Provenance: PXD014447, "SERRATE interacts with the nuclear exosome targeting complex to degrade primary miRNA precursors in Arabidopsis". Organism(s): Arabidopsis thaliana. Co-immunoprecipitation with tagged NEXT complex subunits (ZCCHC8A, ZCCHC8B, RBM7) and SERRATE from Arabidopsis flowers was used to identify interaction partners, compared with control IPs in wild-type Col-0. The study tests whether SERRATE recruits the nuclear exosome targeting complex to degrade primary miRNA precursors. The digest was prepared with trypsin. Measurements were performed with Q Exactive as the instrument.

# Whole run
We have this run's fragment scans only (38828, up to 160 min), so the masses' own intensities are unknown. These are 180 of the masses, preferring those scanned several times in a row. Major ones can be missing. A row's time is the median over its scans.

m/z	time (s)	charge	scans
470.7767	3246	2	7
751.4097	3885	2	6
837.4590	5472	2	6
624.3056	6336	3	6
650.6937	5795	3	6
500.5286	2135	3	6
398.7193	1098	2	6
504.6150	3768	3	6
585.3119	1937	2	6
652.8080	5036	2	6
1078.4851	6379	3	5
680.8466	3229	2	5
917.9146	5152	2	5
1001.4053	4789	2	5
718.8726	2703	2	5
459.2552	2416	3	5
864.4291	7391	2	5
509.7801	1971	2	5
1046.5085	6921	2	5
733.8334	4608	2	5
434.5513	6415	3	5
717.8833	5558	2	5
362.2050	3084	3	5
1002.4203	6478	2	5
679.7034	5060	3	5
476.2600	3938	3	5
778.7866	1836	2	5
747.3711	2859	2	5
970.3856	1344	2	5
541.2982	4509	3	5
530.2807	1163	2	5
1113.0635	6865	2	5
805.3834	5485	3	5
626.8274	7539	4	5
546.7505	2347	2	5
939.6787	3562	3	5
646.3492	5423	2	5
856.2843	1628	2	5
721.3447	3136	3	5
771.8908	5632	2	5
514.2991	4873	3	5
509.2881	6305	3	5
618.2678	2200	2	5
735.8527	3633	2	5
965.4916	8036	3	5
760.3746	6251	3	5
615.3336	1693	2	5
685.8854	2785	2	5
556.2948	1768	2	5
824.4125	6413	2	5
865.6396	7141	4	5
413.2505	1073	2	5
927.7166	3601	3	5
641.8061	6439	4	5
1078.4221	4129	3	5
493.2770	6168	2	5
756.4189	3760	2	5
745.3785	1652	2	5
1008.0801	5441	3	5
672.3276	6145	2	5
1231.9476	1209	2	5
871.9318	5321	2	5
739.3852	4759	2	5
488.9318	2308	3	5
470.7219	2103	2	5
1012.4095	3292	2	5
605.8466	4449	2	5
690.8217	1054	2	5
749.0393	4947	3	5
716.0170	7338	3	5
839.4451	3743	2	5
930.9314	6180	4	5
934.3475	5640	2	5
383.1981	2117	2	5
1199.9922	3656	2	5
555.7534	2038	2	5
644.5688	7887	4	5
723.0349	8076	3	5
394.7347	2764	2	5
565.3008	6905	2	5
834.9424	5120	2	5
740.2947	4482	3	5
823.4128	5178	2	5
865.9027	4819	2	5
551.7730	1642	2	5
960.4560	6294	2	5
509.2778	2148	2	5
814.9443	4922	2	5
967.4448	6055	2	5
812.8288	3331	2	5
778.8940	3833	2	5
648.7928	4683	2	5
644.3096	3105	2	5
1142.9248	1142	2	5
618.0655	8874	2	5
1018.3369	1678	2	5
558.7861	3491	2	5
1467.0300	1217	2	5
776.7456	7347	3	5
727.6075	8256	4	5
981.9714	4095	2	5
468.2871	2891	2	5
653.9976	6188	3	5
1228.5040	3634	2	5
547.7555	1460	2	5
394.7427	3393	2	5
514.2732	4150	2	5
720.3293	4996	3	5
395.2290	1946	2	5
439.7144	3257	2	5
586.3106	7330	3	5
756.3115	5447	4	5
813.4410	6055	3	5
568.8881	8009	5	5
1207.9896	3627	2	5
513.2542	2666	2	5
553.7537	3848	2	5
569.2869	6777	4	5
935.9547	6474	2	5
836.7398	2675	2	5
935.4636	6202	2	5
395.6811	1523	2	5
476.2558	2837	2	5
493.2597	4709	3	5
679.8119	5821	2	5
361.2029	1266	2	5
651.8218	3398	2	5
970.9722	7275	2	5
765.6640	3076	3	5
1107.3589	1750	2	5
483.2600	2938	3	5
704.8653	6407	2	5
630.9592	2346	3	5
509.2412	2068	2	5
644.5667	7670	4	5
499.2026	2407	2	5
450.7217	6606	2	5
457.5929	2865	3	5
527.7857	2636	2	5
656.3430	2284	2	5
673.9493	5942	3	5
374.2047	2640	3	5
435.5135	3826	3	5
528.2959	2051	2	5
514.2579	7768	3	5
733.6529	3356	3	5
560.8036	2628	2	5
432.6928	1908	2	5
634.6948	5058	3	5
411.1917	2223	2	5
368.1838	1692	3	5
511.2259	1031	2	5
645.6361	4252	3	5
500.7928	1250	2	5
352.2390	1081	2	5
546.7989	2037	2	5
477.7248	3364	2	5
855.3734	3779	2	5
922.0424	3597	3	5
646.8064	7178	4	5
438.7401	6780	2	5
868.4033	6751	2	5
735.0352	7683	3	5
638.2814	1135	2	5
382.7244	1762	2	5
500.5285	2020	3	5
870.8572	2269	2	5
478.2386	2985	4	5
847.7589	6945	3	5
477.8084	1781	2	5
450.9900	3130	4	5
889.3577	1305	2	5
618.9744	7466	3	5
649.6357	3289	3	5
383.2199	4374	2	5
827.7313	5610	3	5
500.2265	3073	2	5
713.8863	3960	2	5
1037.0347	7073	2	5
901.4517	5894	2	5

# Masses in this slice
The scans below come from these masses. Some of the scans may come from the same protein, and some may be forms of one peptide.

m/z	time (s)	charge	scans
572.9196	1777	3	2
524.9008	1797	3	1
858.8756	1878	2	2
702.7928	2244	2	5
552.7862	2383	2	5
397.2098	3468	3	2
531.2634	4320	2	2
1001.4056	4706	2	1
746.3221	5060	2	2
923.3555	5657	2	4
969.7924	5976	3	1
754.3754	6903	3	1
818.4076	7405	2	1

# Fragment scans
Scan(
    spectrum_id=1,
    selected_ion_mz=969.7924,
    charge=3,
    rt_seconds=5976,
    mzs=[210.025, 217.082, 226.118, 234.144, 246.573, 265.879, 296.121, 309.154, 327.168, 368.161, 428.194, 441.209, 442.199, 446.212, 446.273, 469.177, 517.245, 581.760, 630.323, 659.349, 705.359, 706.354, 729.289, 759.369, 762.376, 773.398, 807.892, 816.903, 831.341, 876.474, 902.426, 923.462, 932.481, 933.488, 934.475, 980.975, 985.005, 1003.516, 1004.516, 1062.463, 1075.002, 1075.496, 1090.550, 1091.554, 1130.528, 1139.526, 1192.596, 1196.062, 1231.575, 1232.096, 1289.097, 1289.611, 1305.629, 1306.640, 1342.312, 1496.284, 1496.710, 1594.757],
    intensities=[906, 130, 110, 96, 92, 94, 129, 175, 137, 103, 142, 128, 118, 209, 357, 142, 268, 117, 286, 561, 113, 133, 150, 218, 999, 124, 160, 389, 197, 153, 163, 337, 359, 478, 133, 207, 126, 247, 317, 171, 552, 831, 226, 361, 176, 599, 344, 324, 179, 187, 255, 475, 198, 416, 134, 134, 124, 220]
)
Proposed sequence: AMKDAIEGMN[Deamidated]GQDLDGRSITVNEAQSR
Estimated probability: 0.90
Not ruled out: none close
Source protein: Glycine-rich RNA-binding protein 7 (RBG7, Q03250)
Annotated peaks: y20^2+ M+1 = 1075.496; y21^2+ = 1139.526; y12^2+ = 659.349; y20^2+ = 1075.002; y17^2+ = 923.462; y22^2+ = 1196.062; b6 = 630.323; b5 = 517.245; y24^2+ = 1289.097; b7 = 759.369; b4 = 446.212; y18^2+ = 980.975; y23^2+ = 1231.575; y21-18^2+ = 1130.528; b10 = 1062.463; b4-18 = 428.194; y14^2+ = 773.398

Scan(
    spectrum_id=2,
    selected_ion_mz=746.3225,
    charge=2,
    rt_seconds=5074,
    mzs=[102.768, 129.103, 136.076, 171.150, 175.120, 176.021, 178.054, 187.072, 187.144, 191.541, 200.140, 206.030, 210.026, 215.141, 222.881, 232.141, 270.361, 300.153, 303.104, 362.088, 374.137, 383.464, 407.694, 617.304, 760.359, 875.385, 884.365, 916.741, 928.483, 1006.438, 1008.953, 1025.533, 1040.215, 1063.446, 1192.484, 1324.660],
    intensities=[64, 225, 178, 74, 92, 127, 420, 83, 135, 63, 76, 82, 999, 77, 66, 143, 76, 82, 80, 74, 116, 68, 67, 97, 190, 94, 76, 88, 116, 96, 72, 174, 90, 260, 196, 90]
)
Proposed sequence: DAIEGMN[Deamidated]GQDLDGR
Estimated probability: 0.99
Not ruled out: none close
Source protein: Glycine-rich RNA-binding protein 7 (RBG7, Q03250)
Annotated peaks: y10 = 1063.446; y11 = 1192.484; y7 = 760.359; y2 = 232.141; y9 = 1006.438; y8 = 875.385; y1 = 175.120; b2 = 187.072; b3 = 300.153

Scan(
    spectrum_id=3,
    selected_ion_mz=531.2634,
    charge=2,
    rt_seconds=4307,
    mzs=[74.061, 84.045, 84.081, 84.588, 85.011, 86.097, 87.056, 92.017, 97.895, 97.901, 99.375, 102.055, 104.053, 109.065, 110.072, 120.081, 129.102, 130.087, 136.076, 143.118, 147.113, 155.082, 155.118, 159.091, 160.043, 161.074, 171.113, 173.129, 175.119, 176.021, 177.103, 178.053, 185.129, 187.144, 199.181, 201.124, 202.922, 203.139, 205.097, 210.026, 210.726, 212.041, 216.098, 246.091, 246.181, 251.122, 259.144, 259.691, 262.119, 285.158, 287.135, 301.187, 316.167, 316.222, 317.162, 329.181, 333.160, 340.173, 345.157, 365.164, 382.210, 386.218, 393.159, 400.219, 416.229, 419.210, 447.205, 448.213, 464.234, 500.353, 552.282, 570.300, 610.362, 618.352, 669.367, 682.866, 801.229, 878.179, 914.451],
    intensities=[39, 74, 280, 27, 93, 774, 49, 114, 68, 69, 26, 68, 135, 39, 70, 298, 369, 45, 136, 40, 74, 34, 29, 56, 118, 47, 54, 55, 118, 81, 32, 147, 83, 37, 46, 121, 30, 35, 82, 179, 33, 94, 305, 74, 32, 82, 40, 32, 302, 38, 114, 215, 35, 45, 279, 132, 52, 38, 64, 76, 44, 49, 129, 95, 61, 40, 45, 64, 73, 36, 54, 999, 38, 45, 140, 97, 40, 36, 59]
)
Proposed sequence: FGGMVPSPGGR
Estimated probability: 0.99
Not ruled out: none close
Source protein: hypothetical protein (AT9943_LOCUS16536, A0A7G2F559)
Annotated peaks: y6 = 570.300; b3 = 262.119; imm. F = 120.081; y7 = 669.367; imm. M = 104.053; b4 = 393.159; y1 = 175.119; b2 = 205.097; a4 = 365.164; int GGM = 246.091; int GGMV = 345.157; y10 = 914.451; y4 = 386.218; a2 = 177.103

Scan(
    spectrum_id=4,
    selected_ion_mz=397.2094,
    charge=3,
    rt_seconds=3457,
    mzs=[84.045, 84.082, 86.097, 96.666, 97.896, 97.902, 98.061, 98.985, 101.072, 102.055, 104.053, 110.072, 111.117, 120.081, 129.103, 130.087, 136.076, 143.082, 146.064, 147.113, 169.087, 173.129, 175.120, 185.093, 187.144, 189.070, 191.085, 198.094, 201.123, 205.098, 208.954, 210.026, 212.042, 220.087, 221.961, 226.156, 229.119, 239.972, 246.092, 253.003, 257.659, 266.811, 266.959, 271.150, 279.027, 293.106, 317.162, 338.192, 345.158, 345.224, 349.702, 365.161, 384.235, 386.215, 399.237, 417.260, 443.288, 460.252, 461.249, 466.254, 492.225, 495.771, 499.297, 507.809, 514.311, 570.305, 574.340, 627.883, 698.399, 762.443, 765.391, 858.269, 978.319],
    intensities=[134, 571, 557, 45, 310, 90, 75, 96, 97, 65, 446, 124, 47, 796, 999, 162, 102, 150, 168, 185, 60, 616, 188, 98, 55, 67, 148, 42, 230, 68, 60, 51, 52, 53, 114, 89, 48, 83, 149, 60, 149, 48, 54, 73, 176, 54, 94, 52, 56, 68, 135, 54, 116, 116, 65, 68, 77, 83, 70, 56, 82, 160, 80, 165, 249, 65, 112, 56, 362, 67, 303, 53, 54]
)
Compared with scan 3, this peptide measures about 128.09 Da heavier. Recurring here: that scan's b2. Moved by the same mass: that scan's y4 to 514.311 (y5 here), y6 to 698.399 (y7 here).
Proposed sequence: FGGMVPSPGGRK
Estimated probability: 0.99
Not ruled out: none close
Source protein: hypothetical protein (AT9943_LOCUS16536, A0A7G2F559)
Annotated peaks: y1-18 = 129.103; imm. F = 120.081; imm. K-17 = 84.082; imm. M = 104.053; y7 = 698.399; y5 = 514.311; y1 = 147.113; y1-17 = 130.087; int GGM = 246.092; y5^2+ = 257.659; y7^2+ = 349.702; b5 = 492.225; int GGR = 271.150; y4 = 417.260; b2 = 205.098; y8^2+ = 399.237; int GGMV = 345.158

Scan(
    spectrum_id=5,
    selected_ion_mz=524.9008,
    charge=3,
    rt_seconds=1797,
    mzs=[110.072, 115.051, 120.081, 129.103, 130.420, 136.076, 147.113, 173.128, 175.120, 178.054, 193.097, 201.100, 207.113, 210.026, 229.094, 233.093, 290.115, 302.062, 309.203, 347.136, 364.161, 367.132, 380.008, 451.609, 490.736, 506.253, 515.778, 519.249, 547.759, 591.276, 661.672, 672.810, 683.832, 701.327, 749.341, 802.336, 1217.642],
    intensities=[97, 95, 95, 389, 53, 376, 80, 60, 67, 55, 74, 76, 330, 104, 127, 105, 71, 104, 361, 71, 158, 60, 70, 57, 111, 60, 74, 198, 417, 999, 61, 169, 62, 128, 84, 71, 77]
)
Proposed sequence: GGGGYSGGGGSYGGGGGRR
Estimated probability: 0.90
Not ruled out: none close
Source protein: Glycine-rich RNA-binding protein 7 (RBG7, Q03250)
Annotated peaks: y14^2+ = 591.276; y13^2+ = 547.759; imm. Y = 136.076; y12^2+ = 519.249; y15^2+ = 672.810; b4 = 229.094; y11^2+ = 490.736; b2 = 115.051; y18-18^2+ = 749.341; a4 = 201.100; y1 = 175.120

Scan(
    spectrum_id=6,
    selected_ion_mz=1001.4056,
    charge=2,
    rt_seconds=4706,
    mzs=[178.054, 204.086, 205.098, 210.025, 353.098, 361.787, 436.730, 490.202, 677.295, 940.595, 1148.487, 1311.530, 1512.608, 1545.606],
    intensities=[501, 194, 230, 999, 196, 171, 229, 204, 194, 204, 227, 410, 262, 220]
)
Proposed sequence: REGGGGYGGGEGGGYGGSGGGGGW
Estimated probability: 0.90
Not ruled out: none close
Source protein: Glycine-rich RNA-binding protein 7 (RBG7, Q03250)
Annotated peaks: b15 = 1311.530; b18 = 1512.608; y1 = 205.098; b14 = 1148.487; y19 = 1545.606; y6 = 490.202; b7 = 677.295

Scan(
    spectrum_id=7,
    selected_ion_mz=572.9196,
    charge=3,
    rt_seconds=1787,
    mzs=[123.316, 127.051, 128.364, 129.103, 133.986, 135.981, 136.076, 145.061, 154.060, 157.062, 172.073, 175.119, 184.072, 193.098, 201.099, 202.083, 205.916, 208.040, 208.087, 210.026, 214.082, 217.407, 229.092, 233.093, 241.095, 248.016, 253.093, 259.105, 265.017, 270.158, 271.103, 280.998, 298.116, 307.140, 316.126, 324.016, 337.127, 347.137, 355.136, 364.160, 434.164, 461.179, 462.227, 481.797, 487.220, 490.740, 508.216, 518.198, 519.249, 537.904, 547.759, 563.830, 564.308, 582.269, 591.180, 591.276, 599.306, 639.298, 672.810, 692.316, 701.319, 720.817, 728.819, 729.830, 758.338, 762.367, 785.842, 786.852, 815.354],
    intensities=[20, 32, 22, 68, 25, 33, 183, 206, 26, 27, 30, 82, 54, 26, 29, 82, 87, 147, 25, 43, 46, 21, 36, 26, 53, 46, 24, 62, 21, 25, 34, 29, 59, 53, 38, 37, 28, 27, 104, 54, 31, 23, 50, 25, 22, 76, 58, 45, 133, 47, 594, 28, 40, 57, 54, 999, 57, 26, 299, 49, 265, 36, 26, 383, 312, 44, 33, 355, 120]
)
Compared with scan 5, this peptide measures about 144.06 Da heavier. Shared peaks include that scan's y1, y11^2+, y12^2+, y13^2+, y14^2+ and y15^2+. Moved by the same mass: scan 5's b2 to 259.105 (b4 here).
Proposed sequence: SGGGGGYSGGGGSYGGGGGRR
Estimated probability: 0.99
Not ruled out: none close
Source protein: Glycine-rich RNA-binding protein 7 (RBG7, Q03250)
Annotated peaks: y14^2+ = 591.276; y13^2+ = 547.759; y17^2+ = 729.830; y19^2+ = 786.852; y18^2+ = 758.338; y15^2+ = 672.810; y16^2+ = 701.319; b2 = 145.061; imm. Y = 136.076; y12^2+ = 519.249; b6-18 = 355.136; b3 = 202.083; y1 = 175.119; y11^2+ = 490.740; b4 = 259.105; b5-18 = 298.116; y14-18^2+ = 582.269; y7-17 = 599.306; b3-18 = 184.072; b4-18 = 241.095; y10^2+ = 462.227; y16-18^2+ = 692.316; b7-18 = 518.198; y8-17 = 762.367; b5 = 316.126; int GGGG = 229.092; y17-18^2+ = 720.817; b2-18 = 127.051; int GGG = 172.073

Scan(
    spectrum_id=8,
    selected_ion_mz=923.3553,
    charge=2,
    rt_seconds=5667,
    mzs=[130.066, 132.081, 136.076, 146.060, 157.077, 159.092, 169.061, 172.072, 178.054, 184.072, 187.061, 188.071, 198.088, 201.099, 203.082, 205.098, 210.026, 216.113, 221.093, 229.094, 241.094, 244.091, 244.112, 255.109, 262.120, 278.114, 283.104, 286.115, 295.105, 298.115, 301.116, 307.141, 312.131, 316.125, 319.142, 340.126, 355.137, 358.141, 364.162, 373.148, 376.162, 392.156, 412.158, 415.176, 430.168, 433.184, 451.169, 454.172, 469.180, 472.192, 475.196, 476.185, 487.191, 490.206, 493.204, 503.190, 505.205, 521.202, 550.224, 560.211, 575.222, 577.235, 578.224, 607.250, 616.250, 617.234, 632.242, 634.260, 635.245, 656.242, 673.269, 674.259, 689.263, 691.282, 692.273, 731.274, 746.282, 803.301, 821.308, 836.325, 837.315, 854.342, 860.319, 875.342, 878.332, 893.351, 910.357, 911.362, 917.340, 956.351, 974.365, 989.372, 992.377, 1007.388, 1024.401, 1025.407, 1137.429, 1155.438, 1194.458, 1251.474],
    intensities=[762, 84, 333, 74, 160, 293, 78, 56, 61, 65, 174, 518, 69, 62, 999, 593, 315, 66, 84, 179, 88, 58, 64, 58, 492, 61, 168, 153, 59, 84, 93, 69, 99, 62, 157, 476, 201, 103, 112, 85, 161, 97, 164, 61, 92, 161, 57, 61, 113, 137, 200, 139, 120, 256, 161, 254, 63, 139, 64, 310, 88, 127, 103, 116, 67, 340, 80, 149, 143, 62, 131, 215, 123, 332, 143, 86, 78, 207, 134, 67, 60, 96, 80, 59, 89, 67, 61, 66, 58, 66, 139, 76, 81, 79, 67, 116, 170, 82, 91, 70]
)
Relative to scan 6, this peptide measures about 156.10 Da lighter. Shared peaks include that scan's y1 and y6. Shifted by that mass: scan 6's b7 to 521.202 (b6 here), b14 to 992.377 (b13 here), b15 to 1155.438 (b14 here).
Proposed sequence: EGGGGYGGGEGGGYGGSGGGGGW
Estimated probability: 0.99
Not ruled out: none close
Source protein: Glycine-rich RNA-binding protein 7 (RBG7, Q03250)
Annotated peaks: y1 = 205.098; y2 = 262.120; b5-18 = 340.126; b8-18 = 617.234; imm. Y = 136.076; y9 = 691.282; b7-18 = 560.211; imm. W = 159.092; y6 = 490.206; b6-18 = 503.190; b9-18 = 674.259; b10-18 = 803.301; int GGGG = 229.094; b14-18 = 1137.429; b4-18 = 283.104; a6 = 493.204; y4 = 376.162; y5 = 433.184; y3 = 319.142; y8 = 634.260; b8 = 635.245; b9 = 692.273; b6 = 521.202; b13-18 = 974.365; b10 = 821.308; y9-18 = 673.269; y7 = 577.235; a8 = 607.250; y13 = 1025.407; b5 = 358.141; b7 = 578.224; y10 = 854.342; b4 = 301.116; b15-18 = 1194.458; b11 = 878.332; int GY = 221.093; b14 = 1155.438; b13 = 992.377; b11-18 = 860.319; y13-18 = 1007.388; b2-18 = 169.061; b16-18 = 1251.474; y10-18 = 836.325; y11-18 = 893.351; y8-18 = 616.250; y11 = 911.362; a7 = 550.224; int GGY = 278.114; b12-18 = 917.340; b3 = 244.091; int GGG = 172.072

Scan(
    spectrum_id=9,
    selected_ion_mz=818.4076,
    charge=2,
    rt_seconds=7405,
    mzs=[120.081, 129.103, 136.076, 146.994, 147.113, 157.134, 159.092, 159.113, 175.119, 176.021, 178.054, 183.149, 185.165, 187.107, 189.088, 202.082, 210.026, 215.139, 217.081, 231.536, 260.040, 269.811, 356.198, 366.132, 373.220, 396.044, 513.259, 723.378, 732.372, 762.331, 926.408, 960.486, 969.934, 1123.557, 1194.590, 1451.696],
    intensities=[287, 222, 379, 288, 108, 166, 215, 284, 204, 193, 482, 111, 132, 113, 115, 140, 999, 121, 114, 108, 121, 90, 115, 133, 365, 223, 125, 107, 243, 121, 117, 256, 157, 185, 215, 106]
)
Proposed sequence: AIQEAYEVLMDPTR
Estimated probability: 0.99
Not ruled out: none close
Source protein: Putative cell division related protein; 50012-47994 (F24K9.12, Q9CAY2)
Annotated peaks: imm. Y = 136.076; y3 = 373.220; y8 = 960.486; y6 = 732.372; y10 = 1194.590; y1 = 175.119; y9 = 1123.557; a2 = 157.134; b5 = 513.259; y3-17 = 356.198; y12 = 1451.696

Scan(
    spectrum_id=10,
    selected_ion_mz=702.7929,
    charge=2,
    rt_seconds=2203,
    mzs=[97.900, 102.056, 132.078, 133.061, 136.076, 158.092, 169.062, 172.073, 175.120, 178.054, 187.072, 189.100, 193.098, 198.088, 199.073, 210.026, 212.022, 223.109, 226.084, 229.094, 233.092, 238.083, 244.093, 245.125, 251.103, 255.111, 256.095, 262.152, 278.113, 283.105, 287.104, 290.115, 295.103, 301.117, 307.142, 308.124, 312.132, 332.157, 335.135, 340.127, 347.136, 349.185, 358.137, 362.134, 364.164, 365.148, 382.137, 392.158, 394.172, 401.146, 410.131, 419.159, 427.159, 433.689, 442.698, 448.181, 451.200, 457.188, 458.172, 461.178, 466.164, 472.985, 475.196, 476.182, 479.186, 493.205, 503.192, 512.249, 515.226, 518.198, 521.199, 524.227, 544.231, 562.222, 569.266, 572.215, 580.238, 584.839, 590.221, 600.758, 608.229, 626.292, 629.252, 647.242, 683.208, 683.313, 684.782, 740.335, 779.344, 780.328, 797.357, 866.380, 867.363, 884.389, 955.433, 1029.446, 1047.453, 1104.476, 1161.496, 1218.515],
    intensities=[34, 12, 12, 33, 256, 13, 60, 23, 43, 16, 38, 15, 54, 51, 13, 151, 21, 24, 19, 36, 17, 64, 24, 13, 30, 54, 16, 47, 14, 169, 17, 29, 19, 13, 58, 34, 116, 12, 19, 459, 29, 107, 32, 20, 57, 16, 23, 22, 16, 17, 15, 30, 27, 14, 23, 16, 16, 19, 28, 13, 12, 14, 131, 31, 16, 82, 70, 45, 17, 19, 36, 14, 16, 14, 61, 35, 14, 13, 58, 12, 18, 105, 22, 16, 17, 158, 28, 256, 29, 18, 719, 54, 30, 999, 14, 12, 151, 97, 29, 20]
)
Proposed sequence: EGGGGYSGGGGGYSSR
Estimated probability: 0.99
Not ruled out: none close
Source protein: Glycine-rich RNA-binding protein 7 (RBG7, Q03250)
Annotated peaks: y10 = 884.389; y9 = 797.357; b5-18 = 340.127; y8 = 740.335; imm. Y = 136.076; b4-18 = 283.105; y7 = 683.313; y11 = 1047.453; y3 = 349.185; y6 = 626.292; y12 = 1104.476; a6 = 493.205; b6-18 = 503.192; y5 = 569.266; b2-18 = 169.062; b7-18 = 590.221; y10-18 = 866.380; y2 = 262.152; y4 = 512.249; y1 = 175.120; b2 = 187.072; int GGGG = 229.094; b6 = 521.199; int GYS = 308.124; b5 = 358.137; y10-17 = 867.363; int YS = 251.103; y9-18 = 779.344; int GYS-18 = 290.115; y13 = 1161.496; b3 = 244.093; int YS-28 = 223.109; int GGG = 172.073; y10^2+ = 442.698; y14 = 1218.515; b3-18 = 226.084; int GGGY = 335.135; b7 = 608.229; y9-17 = 780.328; int YS-18 = 233.092; y11-18^2+ = 515.226; y12-17^2+ = 544.231; int GGYS = 365.148; b8-18 = 647.242; y11^2+ = 524.227; int GGY = 278.113; a7 = 580.238; y10-18^2+ = 433.689; y1-17 = 158.092; b4 = 301.117; y2-17 = 245.125; y3-17 = 332.157; y11-18 = 1029.446; y14-18^2+ = 600.758; a1 = 102.056

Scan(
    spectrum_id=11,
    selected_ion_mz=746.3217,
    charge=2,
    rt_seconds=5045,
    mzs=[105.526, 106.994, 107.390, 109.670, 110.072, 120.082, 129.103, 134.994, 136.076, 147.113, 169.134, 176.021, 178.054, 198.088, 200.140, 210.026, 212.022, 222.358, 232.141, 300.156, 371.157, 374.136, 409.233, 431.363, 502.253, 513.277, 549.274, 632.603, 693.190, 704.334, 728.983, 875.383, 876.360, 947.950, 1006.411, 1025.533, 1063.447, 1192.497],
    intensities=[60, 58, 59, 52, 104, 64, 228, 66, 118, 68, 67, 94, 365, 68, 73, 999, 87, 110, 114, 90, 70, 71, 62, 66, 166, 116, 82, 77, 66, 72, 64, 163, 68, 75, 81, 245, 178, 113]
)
Same precursor as scan 2 and at about the same time. Recurring here: scan 2's b3, y2, y8, y10 and y11.
Proposed sequence: DAIEGMN[Deamidated]GQDLDGR
Estimated probability: 0.80
Not ruled out: DAIEGMNGQ[Deamidated]DLDGR [0.10]
Positional isomers that this scan does not fully resolve.
Source protein: Glycine-rich RNA-binding protein 7 (RBG7, Q03250)
Annotated peaks, taking the likeliest candidate: y10 = 1063.447; y8 = 875.383; y2 = 232.141; y11 = 1192.497; b3 = 300.156; y9 = 1006.411

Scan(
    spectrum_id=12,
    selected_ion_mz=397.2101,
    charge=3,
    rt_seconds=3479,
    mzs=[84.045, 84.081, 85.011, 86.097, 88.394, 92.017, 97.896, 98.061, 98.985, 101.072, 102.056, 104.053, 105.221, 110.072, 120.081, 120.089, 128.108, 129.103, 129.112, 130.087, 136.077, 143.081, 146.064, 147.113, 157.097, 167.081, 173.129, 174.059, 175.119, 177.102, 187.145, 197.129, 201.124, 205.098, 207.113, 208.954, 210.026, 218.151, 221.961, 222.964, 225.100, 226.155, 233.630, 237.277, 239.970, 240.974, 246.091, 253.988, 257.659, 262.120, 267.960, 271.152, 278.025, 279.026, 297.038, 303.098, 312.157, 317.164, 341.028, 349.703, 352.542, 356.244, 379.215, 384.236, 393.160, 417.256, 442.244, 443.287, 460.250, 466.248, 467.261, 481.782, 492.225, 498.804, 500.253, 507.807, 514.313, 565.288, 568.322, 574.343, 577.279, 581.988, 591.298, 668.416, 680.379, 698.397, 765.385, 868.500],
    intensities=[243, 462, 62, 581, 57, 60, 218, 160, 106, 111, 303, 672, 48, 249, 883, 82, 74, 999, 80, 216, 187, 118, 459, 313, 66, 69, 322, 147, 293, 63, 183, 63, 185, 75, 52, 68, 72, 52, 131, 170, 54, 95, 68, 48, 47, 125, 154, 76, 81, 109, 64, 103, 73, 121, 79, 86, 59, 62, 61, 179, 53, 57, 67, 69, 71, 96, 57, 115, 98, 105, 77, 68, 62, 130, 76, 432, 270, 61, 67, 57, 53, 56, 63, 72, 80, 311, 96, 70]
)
Same precursor as scan 4 and at about the same time. The peaks in common include that scan's b2, b5, y1, y4, y5, y5^2+, y7 and y7^2+.
Proposed sequence: FGGMVPSPGGRK
Estimated probability: 0.99
Not ruled out: none close
Source protein: hypothetical protein (AT9943_LOCUS16536, A0A7G2F559)
Annotated peaks: y1-18 = 129.103; imm. F = 120.081; imm. M = 104.053; imm. K-17 = 84.081; y1 = 147.113; y7 = 698.397; y5 = 514.313; y1-17 = 130.087; y7^2+ = 349.703; int GGM = 246.091; b3 = 262.120; int GGR = 271.152; y4 = 417.256; y5^2+ = 257.659; y7-18 = 680.379; b2 = 205.098; b4 = 393.160; a2 = 177.102; b5 = 492.225

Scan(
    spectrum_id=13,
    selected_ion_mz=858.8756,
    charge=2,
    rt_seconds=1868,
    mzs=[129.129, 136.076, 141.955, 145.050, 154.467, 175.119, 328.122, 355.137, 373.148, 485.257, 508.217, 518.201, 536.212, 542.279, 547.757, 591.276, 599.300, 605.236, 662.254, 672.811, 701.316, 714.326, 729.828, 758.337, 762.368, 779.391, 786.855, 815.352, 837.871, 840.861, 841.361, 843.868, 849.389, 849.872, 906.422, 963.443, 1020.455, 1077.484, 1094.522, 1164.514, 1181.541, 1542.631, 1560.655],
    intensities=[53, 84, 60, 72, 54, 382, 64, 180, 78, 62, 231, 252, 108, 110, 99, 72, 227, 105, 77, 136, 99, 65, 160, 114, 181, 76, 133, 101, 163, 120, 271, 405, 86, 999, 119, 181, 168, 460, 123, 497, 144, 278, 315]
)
Same neutral mass as scan 7, in a different charge state. Recurring here: that scan's y1, y13^2+, y14^2+, y15^2+, y16^2+, y17^2+, y18^2+ and y19^2+.
Proposed sequence: SGGGGGYSGGGGSYGGGGGRR
Estimated probability: 0.99
Not ruled out: none close
Source protein: Glycine-rich RNA-binding protein 7 (RBG7, Q03250)
Annotated peaks: precursor-18^2+ = 849.872; y14-17 = 1164.514; y13-17 = 1077.484; y1 = 175.119; b20 = 1542.631; b7-18 = 518.201; a7 = 508.217; y7-17 = 599.300; y11-17 = 963.443; y8-17 = 762.368; b6-18 = 355.137; y12-17 = 1020.455; y17^2+ = 729.828; y14 = 1181.541; y15^2+ = 672.811; y19^2+ = 786.855; y13 = 1094.522; y10-17 = 906.422; y18^2+ = 758.337; y6-17 = 542.279; b7 = 536.212; b8-18 = 605.236; y20^2+ = 815.352; y13^2+ = 547.757; y16^2+ = 701.316; y9-17 = 849.389; imm. Y = 136.076; b6 = 373.148; b9-18 = 662.254; y8 = 779.391; y14^2+ = 591.276; y5-17 = 485.257

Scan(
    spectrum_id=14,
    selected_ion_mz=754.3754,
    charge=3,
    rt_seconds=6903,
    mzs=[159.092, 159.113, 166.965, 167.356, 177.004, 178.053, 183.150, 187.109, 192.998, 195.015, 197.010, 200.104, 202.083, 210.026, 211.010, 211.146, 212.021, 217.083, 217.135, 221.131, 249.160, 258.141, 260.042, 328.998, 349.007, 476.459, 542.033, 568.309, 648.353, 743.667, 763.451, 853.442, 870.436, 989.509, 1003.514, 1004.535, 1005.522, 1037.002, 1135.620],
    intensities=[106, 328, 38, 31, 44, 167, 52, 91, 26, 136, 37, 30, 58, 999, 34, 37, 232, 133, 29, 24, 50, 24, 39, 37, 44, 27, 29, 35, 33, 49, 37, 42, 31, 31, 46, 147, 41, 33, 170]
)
Proposed sequence: unidentified

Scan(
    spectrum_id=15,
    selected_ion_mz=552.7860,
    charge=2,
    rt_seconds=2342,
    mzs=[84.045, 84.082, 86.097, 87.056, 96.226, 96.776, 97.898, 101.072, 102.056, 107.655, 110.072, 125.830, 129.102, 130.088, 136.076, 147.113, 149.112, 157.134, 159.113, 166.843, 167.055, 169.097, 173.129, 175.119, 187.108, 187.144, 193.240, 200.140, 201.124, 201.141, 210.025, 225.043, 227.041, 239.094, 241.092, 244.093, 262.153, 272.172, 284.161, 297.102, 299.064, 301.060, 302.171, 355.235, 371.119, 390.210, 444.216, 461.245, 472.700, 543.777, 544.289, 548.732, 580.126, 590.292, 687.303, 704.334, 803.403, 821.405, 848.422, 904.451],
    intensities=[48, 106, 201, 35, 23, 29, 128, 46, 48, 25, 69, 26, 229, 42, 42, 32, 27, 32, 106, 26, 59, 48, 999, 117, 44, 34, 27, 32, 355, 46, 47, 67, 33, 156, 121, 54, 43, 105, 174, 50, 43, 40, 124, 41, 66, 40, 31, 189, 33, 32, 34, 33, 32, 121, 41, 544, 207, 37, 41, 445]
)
Proposed sequence: SITVNEAQSR
Estimated probability: 0.99
Not ruled out: none close
Source protein: Glycine-rich RNA-binding protein 7 (RBG7, Q03250)
Annotated peaks: a2 = 173.129; y6 = 704.334; y8 = 904.451; b2 = 201.124; y7 = 803.403; imm. L/I = 86.097; y4 = 461.245; b3-18 = 284.161; b3 = 302.171; y5 = 590.292; y1 = 175.119; int NE = 244.093; imm. E = 102.056; imm. E-18 = 84.045; imm. Q = 101.072; y2 = 262.153; y6-17 = 687.303; y3 = 390.210; imm. N = 87.056; precursor-18^2+ = 543.777

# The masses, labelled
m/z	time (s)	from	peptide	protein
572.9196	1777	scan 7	SGGGGGYSGGGGSYGGGGGRR	RBG7
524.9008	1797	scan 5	GGGGYSGGGGSYGGGGGRR	RBG7
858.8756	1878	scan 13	SGGGGGYSGGGGSYGGGGGRR	RBG7
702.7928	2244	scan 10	EGGGGYSGGGGGYSSR	RBG7
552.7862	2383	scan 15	SITVNEAQSR	RBG7
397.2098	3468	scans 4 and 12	FGGMVPSPGGRK	hypothetical protein (A0A7G2F559)
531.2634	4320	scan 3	FGGMVPSPGGR	hypothetical protein (A0A7G2F559)
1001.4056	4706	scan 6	REGGGGYGGGEGGGYGGSGGGGGW	RBG7
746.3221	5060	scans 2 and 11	DAIEGMN[Deamidated]GQDLDGR	RBG7
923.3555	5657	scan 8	EGGGGYGGGEGGGYGGSGGGGGW	RBG7
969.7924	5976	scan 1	AMKDAIEGMN[Deamidated]GQDLDGRSITVNEAQSR	RBG7
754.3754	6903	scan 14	unknown	-
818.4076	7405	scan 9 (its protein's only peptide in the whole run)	AIQEAYEVLMDPTR	F24K9.12 (rests on one peptide)

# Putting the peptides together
- Scans 1, 2, 5, 6, 7, 8, 10, 11, 13 and 15: 8 peptides of Glycine-rich RNA-binding protein 7 (RBG7, Q03250). These scans cover residues 61-87, 105-141 and 153-176 of its 176 residues.
- Scans 3, 4 and 12: 2 peptides of hypothetical protein (AT9943_LOCUS16536, A0A7G2F559). These scans cover residues 296-307 of its 869 residues.